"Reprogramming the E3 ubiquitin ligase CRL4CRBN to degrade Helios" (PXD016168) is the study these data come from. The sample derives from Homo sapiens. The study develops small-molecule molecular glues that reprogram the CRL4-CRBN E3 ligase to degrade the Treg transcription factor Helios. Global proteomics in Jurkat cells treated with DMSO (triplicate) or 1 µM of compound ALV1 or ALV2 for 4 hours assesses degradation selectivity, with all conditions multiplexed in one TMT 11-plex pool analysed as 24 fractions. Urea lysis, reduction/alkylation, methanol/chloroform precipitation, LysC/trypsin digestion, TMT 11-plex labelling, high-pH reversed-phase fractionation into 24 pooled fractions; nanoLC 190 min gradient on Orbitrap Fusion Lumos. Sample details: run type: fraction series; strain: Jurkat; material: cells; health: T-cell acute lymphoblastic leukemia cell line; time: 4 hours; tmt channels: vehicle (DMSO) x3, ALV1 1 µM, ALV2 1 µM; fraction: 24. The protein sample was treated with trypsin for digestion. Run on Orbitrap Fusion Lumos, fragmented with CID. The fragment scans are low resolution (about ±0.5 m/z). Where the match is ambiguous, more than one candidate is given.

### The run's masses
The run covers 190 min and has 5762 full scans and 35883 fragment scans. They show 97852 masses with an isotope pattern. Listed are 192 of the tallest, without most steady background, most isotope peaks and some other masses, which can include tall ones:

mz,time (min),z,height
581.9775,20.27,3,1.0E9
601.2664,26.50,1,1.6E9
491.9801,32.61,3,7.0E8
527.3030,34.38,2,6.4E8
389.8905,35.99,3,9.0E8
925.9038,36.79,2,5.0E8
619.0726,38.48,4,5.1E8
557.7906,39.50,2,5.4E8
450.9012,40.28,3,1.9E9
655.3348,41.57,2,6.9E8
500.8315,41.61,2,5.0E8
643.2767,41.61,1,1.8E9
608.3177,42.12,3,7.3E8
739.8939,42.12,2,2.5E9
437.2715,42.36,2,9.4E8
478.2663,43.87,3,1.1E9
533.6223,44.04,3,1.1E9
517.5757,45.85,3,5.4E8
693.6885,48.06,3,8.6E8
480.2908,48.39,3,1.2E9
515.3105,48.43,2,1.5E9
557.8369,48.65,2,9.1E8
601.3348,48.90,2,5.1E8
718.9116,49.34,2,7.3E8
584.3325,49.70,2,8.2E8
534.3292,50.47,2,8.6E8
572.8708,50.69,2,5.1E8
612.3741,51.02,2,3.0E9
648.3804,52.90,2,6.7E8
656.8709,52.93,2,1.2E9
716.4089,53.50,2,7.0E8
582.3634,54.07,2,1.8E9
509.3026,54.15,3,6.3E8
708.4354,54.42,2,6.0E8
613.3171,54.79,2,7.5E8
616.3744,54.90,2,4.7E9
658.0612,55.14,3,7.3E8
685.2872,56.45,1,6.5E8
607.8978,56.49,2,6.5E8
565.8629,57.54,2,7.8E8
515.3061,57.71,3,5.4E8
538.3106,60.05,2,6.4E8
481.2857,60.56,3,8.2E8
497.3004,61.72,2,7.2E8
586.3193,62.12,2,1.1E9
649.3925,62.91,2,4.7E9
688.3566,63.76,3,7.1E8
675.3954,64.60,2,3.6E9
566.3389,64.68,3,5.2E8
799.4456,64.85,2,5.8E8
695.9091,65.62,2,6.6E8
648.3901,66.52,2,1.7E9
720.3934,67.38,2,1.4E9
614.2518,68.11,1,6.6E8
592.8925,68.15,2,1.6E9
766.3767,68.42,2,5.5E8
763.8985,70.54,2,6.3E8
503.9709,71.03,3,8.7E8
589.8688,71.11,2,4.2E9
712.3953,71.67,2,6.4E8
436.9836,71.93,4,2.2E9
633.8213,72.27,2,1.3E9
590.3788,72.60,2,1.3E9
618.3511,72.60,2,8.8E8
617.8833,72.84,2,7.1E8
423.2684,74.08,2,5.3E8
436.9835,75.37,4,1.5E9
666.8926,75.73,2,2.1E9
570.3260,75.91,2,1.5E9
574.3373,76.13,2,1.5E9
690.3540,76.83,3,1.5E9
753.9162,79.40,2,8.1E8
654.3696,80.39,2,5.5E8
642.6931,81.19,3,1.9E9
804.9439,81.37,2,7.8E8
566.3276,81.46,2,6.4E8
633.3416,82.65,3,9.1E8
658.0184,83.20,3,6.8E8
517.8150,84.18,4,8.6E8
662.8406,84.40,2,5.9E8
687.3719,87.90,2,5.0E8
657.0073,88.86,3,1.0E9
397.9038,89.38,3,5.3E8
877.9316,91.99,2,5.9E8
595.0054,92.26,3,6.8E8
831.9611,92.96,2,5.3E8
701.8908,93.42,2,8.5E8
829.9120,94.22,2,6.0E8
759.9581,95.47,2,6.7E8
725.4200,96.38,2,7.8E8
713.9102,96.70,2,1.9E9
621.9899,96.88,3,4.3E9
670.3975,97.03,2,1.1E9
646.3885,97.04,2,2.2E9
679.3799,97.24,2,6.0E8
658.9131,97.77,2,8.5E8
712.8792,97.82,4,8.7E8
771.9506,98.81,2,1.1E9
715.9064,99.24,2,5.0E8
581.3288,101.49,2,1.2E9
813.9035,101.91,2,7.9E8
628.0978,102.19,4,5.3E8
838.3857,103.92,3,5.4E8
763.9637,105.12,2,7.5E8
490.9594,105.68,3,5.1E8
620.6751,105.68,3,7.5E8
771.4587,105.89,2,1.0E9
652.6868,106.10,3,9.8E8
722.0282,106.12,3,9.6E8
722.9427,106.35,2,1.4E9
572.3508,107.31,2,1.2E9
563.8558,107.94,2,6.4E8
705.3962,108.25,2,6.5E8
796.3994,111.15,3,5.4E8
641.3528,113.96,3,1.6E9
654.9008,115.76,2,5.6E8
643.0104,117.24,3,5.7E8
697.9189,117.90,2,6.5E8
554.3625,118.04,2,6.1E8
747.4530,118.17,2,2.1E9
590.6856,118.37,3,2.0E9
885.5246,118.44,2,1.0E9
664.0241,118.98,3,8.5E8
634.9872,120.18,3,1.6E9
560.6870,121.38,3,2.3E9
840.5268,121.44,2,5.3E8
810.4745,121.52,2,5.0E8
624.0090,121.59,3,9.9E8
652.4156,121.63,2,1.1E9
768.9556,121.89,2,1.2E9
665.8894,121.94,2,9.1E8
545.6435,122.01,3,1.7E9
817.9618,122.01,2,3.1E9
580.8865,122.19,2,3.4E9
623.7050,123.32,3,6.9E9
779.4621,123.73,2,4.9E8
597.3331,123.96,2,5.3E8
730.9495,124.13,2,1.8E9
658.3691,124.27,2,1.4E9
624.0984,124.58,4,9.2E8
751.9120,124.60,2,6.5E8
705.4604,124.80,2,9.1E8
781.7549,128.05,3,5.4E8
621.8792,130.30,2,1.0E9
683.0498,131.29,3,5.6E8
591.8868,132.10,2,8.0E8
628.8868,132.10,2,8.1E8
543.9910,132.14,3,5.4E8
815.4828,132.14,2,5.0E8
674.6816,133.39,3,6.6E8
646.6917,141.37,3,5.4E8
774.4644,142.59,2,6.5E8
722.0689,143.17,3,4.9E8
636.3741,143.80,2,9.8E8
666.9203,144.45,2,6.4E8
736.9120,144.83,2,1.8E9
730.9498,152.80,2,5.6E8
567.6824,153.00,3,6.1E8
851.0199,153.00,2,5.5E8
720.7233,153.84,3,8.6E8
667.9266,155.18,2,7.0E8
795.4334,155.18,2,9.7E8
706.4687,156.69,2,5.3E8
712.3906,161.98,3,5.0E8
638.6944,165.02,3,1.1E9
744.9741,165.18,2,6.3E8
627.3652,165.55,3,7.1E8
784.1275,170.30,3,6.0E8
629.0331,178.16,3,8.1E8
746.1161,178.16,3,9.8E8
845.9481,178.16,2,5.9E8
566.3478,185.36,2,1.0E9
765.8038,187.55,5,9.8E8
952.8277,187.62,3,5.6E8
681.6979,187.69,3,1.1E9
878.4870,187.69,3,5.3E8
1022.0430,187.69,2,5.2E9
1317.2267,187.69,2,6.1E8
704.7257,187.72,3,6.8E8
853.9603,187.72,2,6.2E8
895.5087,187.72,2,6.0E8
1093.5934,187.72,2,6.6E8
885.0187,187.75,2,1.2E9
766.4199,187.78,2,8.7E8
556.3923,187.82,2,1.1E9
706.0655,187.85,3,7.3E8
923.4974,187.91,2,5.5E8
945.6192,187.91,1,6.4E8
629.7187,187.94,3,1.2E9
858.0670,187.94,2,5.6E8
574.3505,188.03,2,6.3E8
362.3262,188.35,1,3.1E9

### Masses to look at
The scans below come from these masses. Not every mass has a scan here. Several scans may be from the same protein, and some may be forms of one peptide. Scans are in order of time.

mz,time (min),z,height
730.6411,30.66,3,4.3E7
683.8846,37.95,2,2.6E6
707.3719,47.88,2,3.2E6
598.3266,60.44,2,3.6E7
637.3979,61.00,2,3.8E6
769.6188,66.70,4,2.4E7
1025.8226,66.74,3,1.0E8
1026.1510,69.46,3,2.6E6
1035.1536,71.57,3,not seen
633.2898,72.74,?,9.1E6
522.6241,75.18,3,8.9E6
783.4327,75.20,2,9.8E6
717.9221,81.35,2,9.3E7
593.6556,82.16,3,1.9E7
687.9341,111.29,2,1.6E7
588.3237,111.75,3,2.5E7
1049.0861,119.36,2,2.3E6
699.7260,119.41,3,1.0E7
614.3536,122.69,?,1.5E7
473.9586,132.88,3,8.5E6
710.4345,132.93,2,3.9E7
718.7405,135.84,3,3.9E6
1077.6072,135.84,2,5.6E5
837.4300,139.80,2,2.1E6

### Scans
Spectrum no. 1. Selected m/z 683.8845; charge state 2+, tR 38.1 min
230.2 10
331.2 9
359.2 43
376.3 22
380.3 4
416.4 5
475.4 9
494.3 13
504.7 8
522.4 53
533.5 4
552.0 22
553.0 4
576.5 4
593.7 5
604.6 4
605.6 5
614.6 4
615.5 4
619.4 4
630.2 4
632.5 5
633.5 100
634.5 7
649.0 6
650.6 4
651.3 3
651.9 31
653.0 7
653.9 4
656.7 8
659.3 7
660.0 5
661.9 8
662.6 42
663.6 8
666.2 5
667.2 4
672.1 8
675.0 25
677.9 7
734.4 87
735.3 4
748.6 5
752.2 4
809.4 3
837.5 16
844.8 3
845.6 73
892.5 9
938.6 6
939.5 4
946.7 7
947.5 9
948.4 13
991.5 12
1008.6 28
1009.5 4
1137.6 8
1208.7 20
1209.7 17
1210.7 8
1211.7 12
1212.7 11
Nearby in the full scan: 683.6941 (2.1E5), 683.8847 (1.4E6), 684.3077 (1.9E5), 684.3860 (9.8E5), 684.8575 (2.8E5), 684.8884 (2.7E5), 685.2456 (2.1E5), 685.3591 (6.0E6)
Proposed peptides: {"[+229.1629]-EYPDGTVK[+229.1629]": "99%"}
Source protein: Centrosomal P4.1-associated protein (CPAP, Q9HC77)
Peak identities: 331.2 (a1) | 359.2 (b1) | 376.3 (y1) | 475.4 (y2) | 494.3 (a2) | 522.4 (b2) | 576.5 (y3) | 615.5 (y4-H2O) | 619.4 (b3) | 633.5 (y4) | 634.5 (y4 13C) | 675.0 (parent-H2O 2+) | 734.4 (b4) | 735.3 (b4 13C) | 748.6 (y5) | 845.6 (y6) | 892.5 (b6) | 991.5 (b7) | 1008.6 (y7) | 1009.5 (y7 13C)

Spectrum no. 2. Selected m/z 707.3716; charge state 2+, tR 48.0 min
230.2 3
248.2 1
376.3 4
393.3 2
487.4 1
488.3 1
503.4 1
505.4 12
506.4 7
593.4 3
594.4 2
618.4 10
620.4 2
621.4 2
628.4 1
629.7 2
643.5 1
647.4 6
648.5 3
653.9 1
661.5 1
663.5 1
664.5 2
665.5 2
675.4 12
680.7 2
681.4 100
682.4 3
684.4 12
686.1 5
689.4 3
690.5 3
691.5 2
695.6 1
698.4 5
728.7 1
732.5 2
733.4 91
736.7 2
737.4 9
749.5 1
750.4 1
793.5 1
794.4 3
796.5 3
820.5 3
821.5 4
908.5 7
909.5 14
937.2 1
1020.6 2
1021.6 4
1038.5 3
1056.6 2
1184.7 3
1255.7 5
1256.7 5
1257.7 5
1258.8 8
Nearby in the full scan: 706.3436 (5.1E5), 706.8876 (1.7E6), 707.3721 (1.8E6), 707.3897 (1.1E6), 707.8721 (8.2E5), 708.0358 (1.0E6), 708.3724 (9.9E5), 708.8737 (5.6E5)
Proposed peptides: {"[+229.1629]-C[+57.0215]LDDPPAQIR": "85%"}
Source protein: Phosphatidylinositol 4-kinase beta (PI4KB, Q9UBF8)
Peak identities: 618.4 (b3) | 664.5 (y6-NH3) | 681.4 (y6) | 682.4 (y6 13C) | 698.4 (parent-H2O 2+) | 733.4 (b4) | 796.5 (y7) | 909.5 (b6-H2O)

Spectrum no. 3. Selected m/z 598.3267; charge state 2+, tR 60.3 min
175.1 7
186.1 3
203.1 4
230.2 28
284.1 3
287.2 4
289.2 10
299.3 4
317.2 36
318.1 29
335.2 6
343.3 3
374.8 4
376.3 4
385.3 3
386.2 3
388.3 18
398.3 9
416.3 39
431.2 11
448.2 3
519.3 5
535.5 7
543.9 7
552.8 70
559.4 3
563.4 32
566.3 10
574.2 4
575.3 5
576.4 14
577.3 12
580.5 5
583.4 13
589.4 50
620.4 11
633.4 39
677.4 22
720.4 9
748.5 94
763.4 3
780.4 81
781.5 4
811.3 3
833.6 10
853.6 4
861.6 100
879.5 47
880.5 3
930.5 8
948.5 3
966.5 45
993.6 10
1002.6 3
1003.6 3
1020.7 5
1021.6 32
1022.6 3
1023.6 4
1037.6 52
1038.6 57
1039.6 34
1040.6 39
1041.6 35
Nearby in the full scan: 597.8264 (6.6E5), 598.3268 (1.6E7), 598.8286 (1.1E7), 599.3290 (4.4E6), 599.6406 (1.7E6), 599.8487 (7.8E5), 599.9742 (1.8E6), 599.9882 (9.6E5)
Proposed peptides: {"[+229.1629]-SVFGGAIC[+57.0215]R": "99%"}
Source protein: Inositol polyphosphate-4-phosphatase type I A (INPP4A, Q96PE3)
Peak identities: 175.1 (y1) | 289.2 (a1) | 317.2 (b1) | 335.2 (y2) | 388.3 (a2) | 398.3 (b2-H2O) | 416.3 (b2) | 431.2 (y3-NH3) | 448.2 (y3) | 519.3 (y4) | 535.5 (a3) | 559.4 (y5-NH3) | 563.4 (b3) | 576.4 (y5) | 589.4 (parent-H2O 2+) | 620.4 (b4) | 633.4 (y6) | 677.4 (b5) | 720.4 (a6) | 748.5 (b6) | 763.4 (y7-NH3) | 780.4 (y7) | 781.5 (y7 13C) | 833.6 (a7) | 861.6 (b7) | 879.5 (y8) | 880.5 (y8 13C) | 993.6 (a8) | 1003.6 (b8-H2O) | 1021.6 (b8) | 1022.6 (b8 13C)

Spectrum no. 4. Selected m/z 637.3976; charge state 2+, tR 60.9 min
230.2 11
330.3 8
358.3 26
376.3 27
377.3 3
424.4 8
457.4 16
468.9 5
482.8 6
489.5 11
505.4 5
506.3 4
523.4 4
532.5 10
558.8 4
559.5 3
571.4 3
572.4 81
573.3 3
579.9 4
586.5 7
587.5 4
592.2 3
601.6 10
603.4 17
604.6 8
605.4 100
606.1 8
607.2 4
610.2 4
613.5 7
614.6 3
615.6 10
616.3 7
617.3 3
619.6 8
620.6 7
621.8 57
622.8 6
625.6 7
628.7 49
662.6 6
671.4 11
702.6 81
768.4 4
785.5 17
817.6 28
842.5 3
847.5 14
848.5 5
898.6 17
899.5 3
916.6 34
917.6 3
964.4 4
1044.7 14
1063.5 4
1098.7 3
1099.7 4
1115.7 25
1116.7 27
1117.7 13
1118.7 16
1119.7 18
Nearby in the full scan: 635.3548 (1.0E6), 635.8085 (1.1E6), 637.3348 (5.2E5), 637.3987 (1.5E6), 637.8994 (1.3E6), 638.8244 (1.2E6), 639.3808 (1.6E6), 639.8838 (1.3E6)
Proposed peptides: {"[+229.1629]-QVDVNIK[+229.1629]": "99%"}
Source protein: UBX domain-containing protein 2A (UBXN2A, P68543)
Peak identities: 330.3 (a1) | 358.3 (b1) | 376.3 (y1) | 377.3 (y1 13C) | 457.4 (b2) | 489.5 (y2) | 572.4 (b3) | 573.3 (b3 13C) | 586.5 (y3-NH3) | 603.4 (y3) | 604.6 (y3 13C) | 628.7 (parent-H2O 2+) | 671.4 (b4) | 702.6 (y4) | 768.4 (b5-NH3) | 785.5 (b5) | 817.6 (y5) | 898.6 (b6) | 916.6 (y6) | 917.6 (y6 13C)

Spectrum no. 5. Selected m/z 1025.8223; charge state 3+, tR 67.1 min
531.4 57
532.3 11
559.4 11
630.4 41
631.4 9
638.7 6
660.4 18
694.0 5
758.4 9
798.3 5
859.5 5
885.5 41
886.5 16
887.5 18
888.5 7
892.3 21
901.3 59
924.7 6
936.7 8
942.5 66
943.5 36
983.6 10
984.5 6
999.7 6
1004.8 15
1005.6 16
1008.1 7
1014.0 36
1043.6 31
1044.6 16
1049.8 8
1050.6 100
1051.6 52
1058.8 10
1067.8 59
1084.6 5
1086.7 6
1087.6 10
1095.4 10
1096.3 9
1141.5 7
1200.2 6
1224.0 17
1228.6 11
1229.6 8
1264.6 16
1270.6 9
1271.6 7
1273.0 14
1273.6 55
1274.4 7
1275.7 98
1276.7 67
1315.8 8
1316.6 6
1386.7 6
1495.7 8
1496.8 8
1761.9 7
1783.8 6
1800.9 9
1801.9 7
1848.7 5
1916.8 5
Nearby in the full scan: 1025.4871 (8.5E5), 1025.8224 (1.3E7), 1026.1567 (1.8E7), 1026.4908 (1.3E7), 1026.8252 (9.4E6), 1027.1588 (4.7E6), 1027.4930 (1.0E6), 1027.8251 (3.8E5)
Proposed peptides: {"[+229.1629]-VTEAPC[+57.0215]YPGAPSTEASGQTGPQEPTSAR": "99%"}
Source protein: Alpha-taxilin (TXLNA, P40222)
Peak identities: 531.4 (y5) | 532.3 (y5 13C) | 559.4 (b3) | 630.4 (b4) | 631.4 (b4 13C) | 660.4 (y6) | 694.0 (y14 2+) | 758.4 (y15 2+) | 859.5 (a6) | 885.5 (y8) | 886.5 (y8 13C) | 887.5 (b6) | 888.5 (b6 13C) | 901.3 (y18 2+) | 936.7 (y19 2+) | 942.5 (y9) | 943.5 (y9 13C) | 1008.1 (b18-H2O 2+) | 1043.6 (y10) | 1044.6 (y10 13C) | 1050.6 (b7) | 1051.6 (b7 13C) | 1058.8 (b19-H2O 2+) | 1067.8 (b19 2+) | 1095.4 (y22 2+) | 1224.0 (y24 2+) | 1228.6 (y12) | 1229.6 (y12 13C) | 1273.0 (b23 2+) | 1275.7 (b10) | 1276.7 (b10 13C) | 1315.8 (y13) | 1316.6 (y13 13C) | 1386.7 (y14) | 1783.8 (y18-NH3) | 1800.9 (y18) | 1801.9 (y18 13C)

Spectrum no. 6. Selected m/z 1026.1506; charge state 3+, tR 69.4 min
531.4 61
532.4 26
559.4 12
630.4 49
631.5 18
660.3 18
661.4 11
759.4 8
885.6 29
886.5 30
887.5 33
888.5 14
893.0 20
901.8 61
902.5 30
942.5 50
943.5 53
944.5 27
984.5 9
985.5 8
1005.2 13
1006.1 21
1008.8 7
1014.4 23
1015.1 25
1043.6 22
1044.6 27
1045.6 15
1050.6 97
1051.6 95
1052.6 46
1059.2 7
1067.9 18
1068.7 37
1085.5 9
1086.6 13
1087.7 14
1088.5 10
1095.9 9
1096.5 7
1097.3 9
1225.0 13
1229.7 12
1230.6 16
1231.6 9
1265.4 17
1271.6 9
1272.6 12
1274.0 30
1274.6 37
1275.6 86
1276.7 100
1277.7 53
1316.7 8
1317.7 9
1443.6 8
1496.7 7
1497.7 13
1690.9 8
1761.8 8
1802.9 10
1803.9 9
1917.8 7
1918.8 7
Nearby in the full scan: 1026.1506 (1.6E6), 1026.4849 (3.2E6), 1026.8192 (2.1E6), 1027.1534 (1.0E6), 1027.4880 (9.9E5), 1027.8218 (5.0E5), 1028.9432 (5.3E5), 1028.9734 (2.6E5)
Compared with scan 5, this peptide measures about 0.98 Da heavier. Recurring here: that scan's b7, b10, y5, y6, y8, y9, y10 and y18 2+.
Proposed peptides: {"[+229.1629]-VTEAPC[+57.0215]YPGAPSTEASGQ[+0.9840]TGPQEPTSAR": "70%", "[+229.1629]-VTEAPC[+57.0215]YPGAPSTEASGQTGPQ[+0.9840]EPTSAR": "15%"}
Source protein: Alpha-taxilin (TXLNA, P40222), if the peptide is right
Peak identities for the leading candidate: 531.4 (y5) | 532.4 (y5 13C) | 559.4 (b3) | 630.4 (b4) | 631.5 (b4 13C) | 660.3 (y6) | 885.6 (y8) | 887.5 (b6) | 888.5 (b6 13C) | 901.8 (y18 2+) | 942.5 (y9) | 1005.2 (y21-H2O 2+) | 1008.8 (b18-H2O 2+) | 1014.4 (y21 2+) | 1043.6 (y10) | 1050.6 (b7) | 1059.2 (b19-H2O 2+) | 1086.6 (y22-H2O 2+) | 1087.7 (b20-H2O 2+) | 1095.9 (y22 2+) | 1096.5 (b20 2+) | 1229.7 (y12) | 1274.0 (b23 2+) | 1275.6 (b10) | 1316.7 (y13)

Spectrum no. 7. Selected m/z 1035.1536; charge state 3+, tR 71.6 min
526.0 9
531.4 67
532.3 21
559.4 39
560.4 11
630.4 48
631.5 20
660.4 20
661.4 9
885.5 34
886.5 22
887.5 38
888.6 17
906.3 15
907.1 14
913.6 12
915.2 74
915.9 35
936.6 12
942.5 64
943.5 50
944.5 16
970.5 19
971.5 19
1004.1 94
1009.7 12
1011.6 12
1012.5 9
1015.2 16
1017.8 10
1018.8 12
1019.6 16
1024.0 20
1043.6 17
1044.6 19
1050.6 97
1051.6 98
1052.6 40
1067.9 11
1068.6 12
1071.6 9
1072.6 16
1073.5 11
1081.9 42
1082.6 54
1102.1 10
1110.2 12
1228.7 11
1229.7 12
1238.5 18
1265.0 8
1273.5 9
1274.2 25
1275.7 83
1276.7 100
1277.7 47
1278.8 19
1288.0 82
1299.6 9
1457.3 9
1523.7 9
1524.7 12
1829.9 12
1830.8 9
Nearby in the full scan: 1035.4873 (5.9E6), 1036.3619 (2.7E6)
Proposed peptides: {"[+229.1629]-VTEAPC[+57.0215]YPGAPSTEAS[+27.9949]GQTGPQEPTSAR": "15%", "[+229.1629]-VTEAPC[+57.0215]YPGAPS[+27.9949]TEASGQTGPQEPTSAR": "15%", "[+229.1629]-VTEAPC[+57.0215]YPGAPST[+27.9949]EASGQTGPQEPTSAR": "10%"}
Source protein: Alpha-taxilin (TXLNA, P40222), if the peptide is right
Peak identities for the leading candidate: 526.0 (b7 2+) | 531.4 (y5) | 532.3 (y5 13C) | 559.4 (b3) | 560.4 (b3 13C) | 630.4 (b4) | 631.5 (b4 13C) | 660.4 (y6) | 661.4 (y6 13C) | 885.5 (y8) | 886.5 (y8 13C) | 887.5 (b6) | 888.6 (b6 13C) | 915.2 (y18 2+) | 942.5 (y9) | 1043.6 (y10) | 1050.6 (b7) | 1072.6 (b19-H2O 2+) | 1081.9 (b19 2+) | 1110.2 (b20 2+) | 1228.7 (y12) | 1273.5 (y25 2+) | 1275.7 (b10)

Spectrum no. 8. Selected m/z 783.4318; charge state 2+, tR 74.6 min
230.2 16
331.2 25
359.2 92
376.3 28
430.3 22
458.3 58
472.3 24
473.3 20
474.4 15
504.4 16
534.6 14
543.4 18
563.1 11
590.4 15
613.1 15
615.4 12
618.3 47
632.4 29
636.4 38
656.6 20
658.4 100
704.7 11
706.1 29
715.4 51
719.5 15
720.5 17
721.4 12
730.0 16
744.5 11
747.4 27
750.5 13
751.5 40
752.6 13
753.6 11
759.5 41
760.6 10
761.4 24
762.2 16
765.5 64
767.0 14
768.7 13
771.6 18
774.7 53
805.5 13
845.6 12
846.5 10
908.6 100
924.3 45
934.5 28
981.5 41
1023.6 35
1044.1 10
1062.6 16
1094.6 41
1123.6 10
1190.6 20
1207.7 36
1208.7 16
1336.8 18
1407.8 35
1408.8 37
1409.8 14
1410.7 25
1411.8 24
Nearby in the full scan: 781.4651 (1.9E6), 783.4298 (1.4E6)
Proposed peptides: {"[+229.1629]-EIADFEQQK[+229.1629]": "99%"}
Source protein: Centrosomal P4.1-associated protein (CPAP, Q9HC77)
Peak identities: 331.2 (a1) | 359.2 (b1) | 376.3 (y1) | 472.3 (b2) | 504.4 (y2) | 543.4 (b3) | 615.4 (y3-NH3) | 632.4 (y3) | 658.4 (b4) | 761.4 (y4) | 774.7 (parent-H2O 2+) | 805.5 (b5) | 908.6 (y5) | 934.5 (b6) | 1023.6 (y6) | 1062.6 (b7) | 1094.6 (y7) | 1190.6 (b8) | 1207.7 (y8) | 1208.7 (y8 13C)

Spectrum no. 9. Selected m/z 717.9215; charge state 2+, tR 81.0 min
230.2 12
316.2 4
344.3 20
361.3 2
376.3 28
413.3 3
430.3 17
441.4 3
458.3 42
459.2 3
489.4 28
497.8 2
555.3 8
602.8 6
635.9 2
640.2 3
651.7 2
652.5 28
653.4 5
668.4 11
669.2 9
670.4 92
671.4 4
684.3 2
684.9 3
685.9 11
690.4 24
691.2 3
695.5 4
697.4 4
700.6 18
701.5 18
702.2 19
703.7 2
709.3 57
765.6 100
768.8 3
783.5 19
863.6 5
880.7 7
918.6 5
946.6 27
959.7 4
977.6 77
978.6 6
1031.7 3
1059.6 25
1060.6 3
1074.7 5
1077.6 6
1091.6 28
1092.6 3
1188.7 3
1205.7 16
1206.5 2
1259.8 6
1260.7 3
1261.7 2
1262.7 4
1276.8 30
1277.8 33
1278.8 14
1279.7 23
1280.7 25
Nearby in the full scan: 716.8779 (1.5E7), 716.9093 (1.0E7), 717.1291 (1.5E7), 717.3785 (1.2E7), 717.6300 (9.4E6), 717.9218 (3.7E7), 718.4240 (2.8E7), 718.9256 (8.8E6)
Proposed peptides: {"[+229.1629]-NNPDLYLK[+229.1629]": "99%"}
Source protein: Deoxyribonuclease TATDN1 (TATDN1, Q6P1N9)
Peak identities: 316.2 (a1) | 344.3 (b1) | 376.3 (y1) | 430.3 (a2) | 441.4 (b2-NH3) | 458.3 (b2) | 459.2 (b2 13C) | 489.4 (y2) | 555.3 (b3) | 652.5 (y3) | 670.4 (b4) | 671.4 (b4 13C) | 709.3 (parent-H2O 2+) | 765.6 (y4) | 783.5 (b5) | 863.6 (y5-NH3) | 880.7 (y5) | 918.6 (a6) | 946.6 (b6) | 959.7 (y6-H2O) | 977.6 (y6) | 978.6 (y6 13C) | 1031.7 (a7) | 1059.6 (b7) | 1060.6 (b7 13C) | 1074.7 (y7-NH3) | 1091.6 (y7) | 1092.6 (y7 13C)

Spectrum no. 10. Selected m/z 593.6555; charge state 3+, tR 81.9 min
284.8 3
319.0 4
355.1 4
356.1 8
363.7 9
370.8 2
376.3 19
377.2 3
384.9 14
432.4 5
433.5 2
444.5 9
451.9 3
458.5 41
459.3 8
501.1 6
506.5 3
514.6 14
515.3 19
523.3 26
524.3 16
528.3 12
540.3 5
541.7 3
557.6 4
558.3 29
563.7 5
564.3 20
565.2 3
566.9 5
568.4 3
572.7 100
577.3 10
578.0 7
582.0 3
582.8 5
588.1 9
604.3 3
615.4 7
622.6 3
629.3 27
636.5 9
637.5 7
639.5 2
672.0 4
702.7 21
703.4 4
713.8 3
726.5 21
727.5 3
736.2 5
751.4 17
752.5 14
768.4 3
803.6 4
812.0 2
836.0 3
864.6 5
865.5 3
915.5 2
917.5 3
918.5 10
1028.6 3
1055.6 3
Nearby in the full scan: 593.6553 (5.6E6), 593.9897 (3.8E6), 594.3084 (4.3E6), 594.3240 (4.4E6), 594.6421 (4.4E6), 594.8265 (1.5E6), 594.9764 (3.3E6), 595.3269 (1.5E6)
Proposed peptides: {"[+229.1629]-NSHAEFLDIM[+15.9949]K[+229.1629]": "99%"}
Source protein: Deoxyribonuclease TATDN1 (TATDN1, Q6P1N9)
Peak identities: 376.3 (y1) | 377.2 (y1 13C) | 384.9 (b5 2+) | 458.5 (b6 2+) | 514.6 (b7 2+) | 523.3 (y2) | 540.3 (a3) | 568.4 (b3) | 572.7 (b8 2+) | 629.3 (b9 2+) | 636.5 (y3) | 639.5 (b4) | 702.7 (b10 2+) | 751.4 (y4) | 768.4 (b5) | 864.6 (y5) | 865.5 (y5 13C) | 915.5 (b6) | 1028.6 (b7)

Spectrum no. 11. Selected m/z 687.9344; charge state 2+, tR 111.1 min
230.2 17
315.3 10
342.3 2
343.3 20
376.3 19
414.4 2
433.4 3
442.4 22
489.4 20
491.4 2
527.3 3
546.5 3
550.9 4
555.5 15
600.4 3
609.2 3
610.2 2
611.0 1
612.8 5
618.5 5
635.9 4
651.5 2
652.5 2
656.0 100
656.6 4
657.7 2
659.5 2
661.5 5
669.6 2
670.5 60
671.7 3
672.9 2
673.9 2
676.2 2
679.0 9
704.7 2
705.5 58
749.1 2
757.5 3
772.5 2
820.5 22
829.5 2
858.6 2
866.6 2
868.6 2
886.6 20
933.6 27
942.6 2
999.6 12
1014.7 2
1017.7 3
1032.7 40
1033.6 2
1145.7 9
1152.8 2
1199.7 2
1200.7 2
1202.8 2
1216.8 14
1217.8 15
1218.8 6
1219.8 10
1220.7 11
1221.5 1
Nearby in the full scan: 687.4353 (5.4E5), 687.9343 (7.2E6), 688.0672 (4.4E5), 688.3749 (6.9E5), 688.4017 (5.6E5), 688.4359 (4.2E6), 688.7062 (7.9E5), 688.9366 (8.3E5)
Proposed peptides: {"[+229.1629]-IVIDSEIK[+229.1629]": "99%"}
Source protein: MAX gene-associated protein (MGA, Q8IWI9)
Peak identities: 315.3 (a1) | 343.3 (b1) | 376.3 (y1) | 414.4 (a2) | 442.4 (b2) | 489.4 (y2) | 555.5 (b3) | 600.4 (y3-H2O) | 618.5 (y3) | 652.5 (b4-H2O) | 670.5 (b4) | 671.7 (b4 13C) | 679.0 (parent-H2O 2+) | 705.5 (y4) | 757.5 (b5) | 820.5 (y5) | 868.6 (b6-H2O) | 886.6 (b6) | 933.6 (y6) | 999.6 (b7) | 1032.7 (y7) | 1033.6 (y7 13C)

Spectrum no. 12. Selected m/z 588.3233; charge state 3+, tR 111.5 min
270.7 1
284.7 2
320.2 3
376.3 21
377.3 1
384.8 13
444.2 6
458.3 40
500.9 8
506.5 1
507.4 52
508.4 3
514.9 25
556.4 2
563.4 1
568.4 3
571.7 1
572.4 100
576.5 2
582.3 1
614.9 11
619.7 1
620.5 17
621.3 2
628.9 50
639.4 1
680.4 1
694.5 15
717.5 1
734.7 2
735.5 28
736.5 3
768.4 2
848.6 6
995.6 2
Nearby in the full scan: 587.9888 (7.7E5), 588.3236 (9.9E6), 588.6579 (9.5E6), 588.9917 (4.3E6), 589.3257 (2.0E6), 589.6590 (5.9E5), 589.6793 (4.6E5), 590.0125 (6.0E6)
Relative to scan 10, this peptide measures about 16.00 Da lighter. Recurring here: scan 10's b4, b5, b5 2+, b6 2+, b7 2+, b8 2+, b9 2+ and y1. Moved by the same mass, divided by the ion's charge: that scan's b10 2+ to 694.5, y2 to 507.4, y3 to 620.5, y4 to 735.5, y5 to 848.6.
Proposed peptides: {"[+229.1629]-NSHAEFLDIMK[+229.1629]": "99%"}
Source protein: Deoxyribonuclease TATDN1 (TATDN1, Q6P1N9)
Peak identities: 284.7 (b3 2+) | 320.2 (b4 2+) | 376.3 (y1) | 377.3 (y1 13C) | 384.8 (b5 2+) | 458.3 (b6 2+) | 507.4 (y2) | 508.4 (y2 13C) | 514.9 (b7 2+) | 568.4 (b3) | 572.4 (b8 2+) | 620.5 (y3) | 628.9 (b9 2+) | 639.4 (b4) | 694.5 (b10 2+) | 735.5 (y4) | 736.5 (y4 13C) | 768.4 (b5) | 848.6 (y5) | 995.6 (y6)

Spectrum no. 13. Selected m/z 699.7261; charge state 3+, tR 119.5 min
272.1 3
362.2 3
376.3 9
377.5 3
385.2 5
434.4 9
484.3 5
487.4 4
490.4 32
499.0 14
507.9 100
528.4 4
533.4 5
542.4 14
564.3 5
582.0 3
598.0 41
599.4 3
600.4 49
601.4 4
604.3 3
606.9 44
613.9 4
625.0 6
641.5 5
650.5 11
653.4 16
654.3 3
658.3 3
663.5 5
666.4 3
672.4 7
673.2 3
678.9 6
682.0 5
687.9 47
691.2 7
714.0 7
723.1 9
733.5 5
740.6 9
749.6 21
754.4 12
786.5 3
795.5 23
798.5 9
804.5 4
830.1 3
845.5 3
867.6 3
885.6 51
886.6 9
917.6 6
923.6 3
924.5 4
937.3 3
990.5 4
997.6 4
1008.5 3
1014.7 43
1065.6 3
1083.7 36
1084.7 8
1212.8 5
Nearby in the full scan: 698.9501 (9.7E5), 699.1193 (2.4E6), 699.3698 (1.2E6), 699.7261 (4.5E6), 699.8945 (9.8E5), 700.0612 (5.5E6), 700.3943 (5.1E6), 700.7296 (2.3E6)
Proposed peptides: {"[+229.1629]-SGIIPTSPTPYTYNK[+229.1629]": "99%"}
Source protein: MAP kinase-activated protein kinase 5 (MAPKAPK5, Q8IW41)
Peak identities: 376.3 (y1) | 377.5 (y1 13C) | 434.4 (b7-H2O 2+) | 487.4 (b3) | 490.4 (y2) | 507.9 (y6 2+) | 542.4 (b9 2+) | 598.0 (y8-H2O 2+) | 600.4 (b4) | 601.4 (b4 13C) | 606.9 (y8 2+) | 650.5 (y9 2+) | 653.4 (y3) | 654.3 (y3 13C) | 672.4 (b11 2+) | 723.1 (b12 2+) | 740.6 (y11-H2O 2+) | 749.6 (y11 2+) | 754.4 (y4) | 795.5 (b13-H2O 2+) | 798.5 (b6) | 804.5 (b13 2+) | 867.6 (b7-H2O) | 885.6 (b7) | 886.6 (b7 13C) | 917.6 (y5) | 997.6 (y6-NH3) | 1014.7 (y6) | 1083.7 (b9) | 1084.7 (b9 13C) | 1212.8 (y8)

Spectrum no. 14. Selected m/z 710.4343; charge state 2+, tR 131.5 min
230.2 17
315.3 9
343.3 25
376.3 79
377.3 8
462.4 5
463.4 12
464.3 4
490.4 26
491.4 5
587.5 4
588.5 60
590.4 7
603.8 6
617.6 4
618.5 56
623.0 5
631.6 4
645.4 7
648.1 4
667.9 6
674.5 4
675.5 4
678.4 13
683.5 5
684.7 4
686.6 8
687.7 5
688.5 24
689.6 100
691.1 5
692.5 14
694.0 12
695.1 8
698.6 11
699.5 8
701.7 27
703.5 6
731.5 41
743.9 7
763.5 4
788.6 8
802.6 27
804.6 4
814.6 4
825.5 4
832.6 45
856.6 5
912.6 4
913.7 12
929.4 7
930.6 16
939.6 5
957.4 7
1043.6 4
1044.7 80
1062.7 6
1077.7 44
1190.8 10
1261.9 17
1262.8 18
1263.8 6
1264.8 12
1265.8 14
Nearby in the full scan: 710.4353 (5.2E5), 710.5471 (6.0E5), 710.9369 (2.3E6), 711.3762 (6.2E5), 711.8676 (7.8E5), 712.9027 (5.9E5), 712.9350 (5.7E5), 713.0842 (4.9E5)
Proposed peptides: {"[+229.1629]-LFQITPDK[+229.1629]": "99%"}
Source protein: U3 small nucleolar RNA-associated protein 4 homolog (UTP4, Q969X6)
Peak identities: 315.3 (a1) | 343.3 (b1) | 376.3 (y1) | 377.3 (y1 13C) | 462.4 (a2) | 490.4 (b2) | 491.4 (y2) | 588.5 (y3) | 590.4 (a3) | 618.5 (b3) | 689.6 (y4) | 701.7 (parent-H2O 2+) | 703.5 (a4) | 731.5 (b4) | 802.6 (y5) | 804.6 (a5) | 814.6 (b5-H2O) | 832.6 (b5) | 913.7 (y6-NH3) | 930.6 (y6) | 1044.7 (b7) | 1077.7 (y7)

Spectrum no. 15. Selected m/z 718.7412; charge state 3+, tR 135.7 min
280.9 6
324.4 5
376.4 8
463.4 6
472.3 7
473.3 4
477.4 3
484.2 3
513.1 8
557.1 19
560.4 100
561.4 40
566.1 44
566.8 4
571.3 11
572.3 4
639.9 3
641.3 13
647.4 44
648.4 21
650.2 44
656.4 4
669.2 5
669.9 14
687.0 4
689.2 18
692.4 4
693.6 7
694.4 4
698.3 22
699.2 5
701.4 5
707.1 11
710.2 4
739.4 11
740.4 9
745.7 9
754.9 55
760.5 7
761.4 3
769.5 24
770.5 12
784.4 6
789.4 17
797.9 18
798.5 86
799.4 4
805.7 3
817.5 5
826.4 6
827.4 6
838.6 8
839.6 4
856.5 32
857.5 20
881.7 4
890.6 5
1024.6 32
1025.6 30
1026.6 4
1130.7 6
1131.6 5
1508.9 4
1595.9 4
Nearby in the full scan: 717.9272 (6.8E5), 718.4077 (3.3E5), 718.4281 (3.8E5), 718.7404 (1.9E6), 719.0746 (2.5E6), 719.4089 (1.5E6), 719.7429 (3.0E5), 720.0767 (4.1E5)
Proposed peptides: {"[+229.1629]-ELPSLSPAPDTGLSPSK[+229.1629]": "99%"}
Source protein: Phosphatidylinositol 4-kinase beta (PI4KB, Q9UBF8)
Peak identities: 280.9 (y3 2+) | 324.4 (y4 2+) | 376.4 (y1) | 463.4 (y2) | 472.3 (b2) | 513.1 (b8 2+) | 557.1 (y9-H2O 2+) | 560.4 (y3) | 566.1 (y9 2+) | 647.4 (y4) | 648.4 (y4 13C) | 650.2 (y11 2+) | 656.4 (b4) | 693.6 (y12 2+) | 698.3 (b12 2+) | 745.7 (b13-H2O 2+) | 754.9 (b13 2+) | 760.5 (y5) | 761.4 (y5 13C) | 769.5 (b5) | 770.5 (b5 13C) | 797.9 (b14 2+) | 817.5 (y6) | 838.6 (b6-H2O) | 839.6 (b6-H2O 13C) | 856.5 (b6) | 857.5 (b6 13C) | 1024.6 (b8) | 1130.7 (y9) | 1131.6 (y9 13C)

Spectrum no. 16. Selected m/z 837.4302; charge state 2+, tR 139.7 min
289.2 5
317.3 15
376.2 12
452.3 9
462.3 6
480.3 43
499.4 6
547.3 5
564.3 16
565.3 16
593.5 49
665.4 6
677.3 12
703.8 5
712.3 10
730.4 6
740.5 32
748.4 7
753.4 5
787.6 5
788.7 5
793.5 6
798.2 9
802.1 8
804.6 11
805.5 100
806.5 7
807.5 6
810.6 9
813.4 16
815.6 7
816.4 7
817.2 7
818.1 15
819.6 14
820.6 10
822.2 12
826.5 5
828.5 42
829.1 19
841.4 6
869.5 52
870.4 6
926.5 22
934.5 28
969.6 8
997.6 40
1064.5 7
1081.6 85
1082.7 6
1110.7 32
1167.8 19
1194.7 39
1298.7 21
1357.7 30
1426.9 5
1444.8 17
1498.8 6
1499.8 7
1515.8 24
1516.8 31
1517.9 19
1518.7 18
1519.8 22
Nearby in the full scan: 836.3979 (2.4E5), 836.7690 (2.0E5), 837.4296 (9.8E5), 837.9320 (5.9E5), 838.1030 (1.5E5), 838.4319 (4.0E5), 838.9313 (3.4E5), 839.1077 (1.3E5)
Proposed peptides: {"[+229.1629]-SYIFEGALGMSNR": "99%"}
Source protein: Vacuolar ATPase assembly integral membrane protein VMA21 (VMA21, Q3ZAQ7)
Peak identities: 289.2 (y2) | 317.3 (b1) | 376.2 (y3) | 452.3 (a2) | 462.3 (b2-H2O) | 480.3 (b2) | 547.3 (y5-NH3) | 564.3 (y5) | 565.3 (a3) | 593.5 (b3) | 677.3 (y6) | 730.4 (y7-H2O) | 740.5 (b4) | 748.4 (y7) | 787.6 (y8-H2O) | 805.5 (y8) | 806.5 (y8 13C) | 828.5 (parent-H2O 2+) | 841.4 (a5) | 869.5 (b5) | 870.4 (b5 13C) | 926.5 (b6) | 934.5 (y9) | 969.6 (a7) | 997.6 (b7) | 1064.5 (y10-NH3) | 1081.6 (y10) | 1110.7 (b8) | 1167.8 (b9) | 1194.7 (y11) | 1298.7 (b10) | 1357.7 (y12) | 1499.8 (b12)

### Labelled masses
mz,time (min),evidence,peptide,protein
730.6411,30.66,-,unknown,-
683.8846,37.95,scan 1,[+229.1629]-EYPDGTVK[+229.1629],CPAP
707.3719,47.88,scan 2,[+229.1629]-C[+57.0215]LDDPPAQIR,PI4KB
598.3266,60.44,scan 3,[+229.1629]-SVFGGAIC[+57.0215]R,INPP4A
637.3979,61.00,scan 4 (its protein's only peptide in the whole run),[+229.1629]-QVDVNIK[+229.1629],UBXN2A (rests on one peptide)
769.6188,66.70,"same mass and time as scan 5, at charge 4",[+229.1629]-VTEAPC[+57.0215]YPGAPSTEASGQTGPQEPTSAR,TXLNA
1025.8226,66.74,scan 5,[+229.1629]-VTEAPC[+57.0215]YPGAPSTEASGQTGPQEPTSAR,TXLNA
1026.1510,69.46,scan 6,[+229.1629]-VTEAPC[+57.0215]YPGAPSTEASGQ[+0.9840]TGPQEPTSAR (uncertain),"TXLNA, if the peptide is right"
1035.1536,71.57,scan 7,[+229.1629]-VTEAPC[+57.0215]YPGAPSTEAS[+27.9949]GQTGPQEPTSAR (only a guess),"TXLNA, if the peptide is right"
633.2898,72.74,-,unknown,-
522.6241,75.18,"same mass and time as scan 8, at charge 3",[+229.1629]-EIADFEQQK[+229.1629],CPAP
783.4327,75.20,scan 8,[+229.1629]-EIADFEQQK[+229.1629],CPAP
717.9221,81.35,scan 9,[+229.1629]-NNPDLYLK[+229.1629],TATDN1
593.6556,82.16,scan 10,[+229.1629]-NSHAEFLDIM[+15.9949]K[+229.1629],TATDN1
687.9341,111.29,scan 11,[+229.1629]-IVIDSEIK[+229.1629],MGA
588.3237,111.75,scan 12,[+229.1629]-NSHAEFLDIMK[+229.1629],TATDN1
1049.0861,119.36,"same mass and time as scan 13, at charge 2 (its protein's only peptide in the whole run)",[+229.1629]-SGIIPTSPTPYTYNK[+229.1629],MAPKAPK5 (rests on one peptide)
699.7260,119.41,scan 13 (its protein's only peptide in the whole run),[+229.1629]-SGIIPTSPTPYTYNK[+229.1629],MAPKAPK5 (rests on one peptide)
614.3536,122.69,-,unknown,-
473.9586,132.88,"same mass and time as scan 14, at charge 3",[+229.1629]-LFQITPDK[+229.1629],UTP4
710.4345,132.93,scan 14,[+229.1629]-LFQITPDK[+229.1629],UTP4
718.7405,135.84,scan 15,[+229.1629]-ELPSLSPAPDTGLSPSK[+229.1629],PI4KB
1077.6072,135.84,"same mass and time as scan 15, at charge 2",[+229.1629]-ELPSLSPAPDTGLSPSK[+229.1629],PI4KB
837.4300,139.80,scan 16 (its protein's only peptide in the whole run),[+229.1629]-SYIFEGALGMSNR,VMA21 (rests on one peptide)

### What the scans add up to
- Scans 1 and 8: 2 peptides of Centrosomal P4.1-associated protein (CPAP, Q9HC77). These scans cover residues 944-952 and 1299-1306 of its 1338 residues.
- Scans 2 and 15: 2 peptides of Phosphatidylinositol 4-kinase beta (PI4KB, Q9UBF8). These scans cover residues 89-98 and 253-269 of its 816 residues.
- Scans 9, 10 and 12: 2 peptides of Deoxyribonuclease TATDN1 (TATDN1, Q6P1N9). These scans cover residues 87-94 and 152-162 of its 297 residues.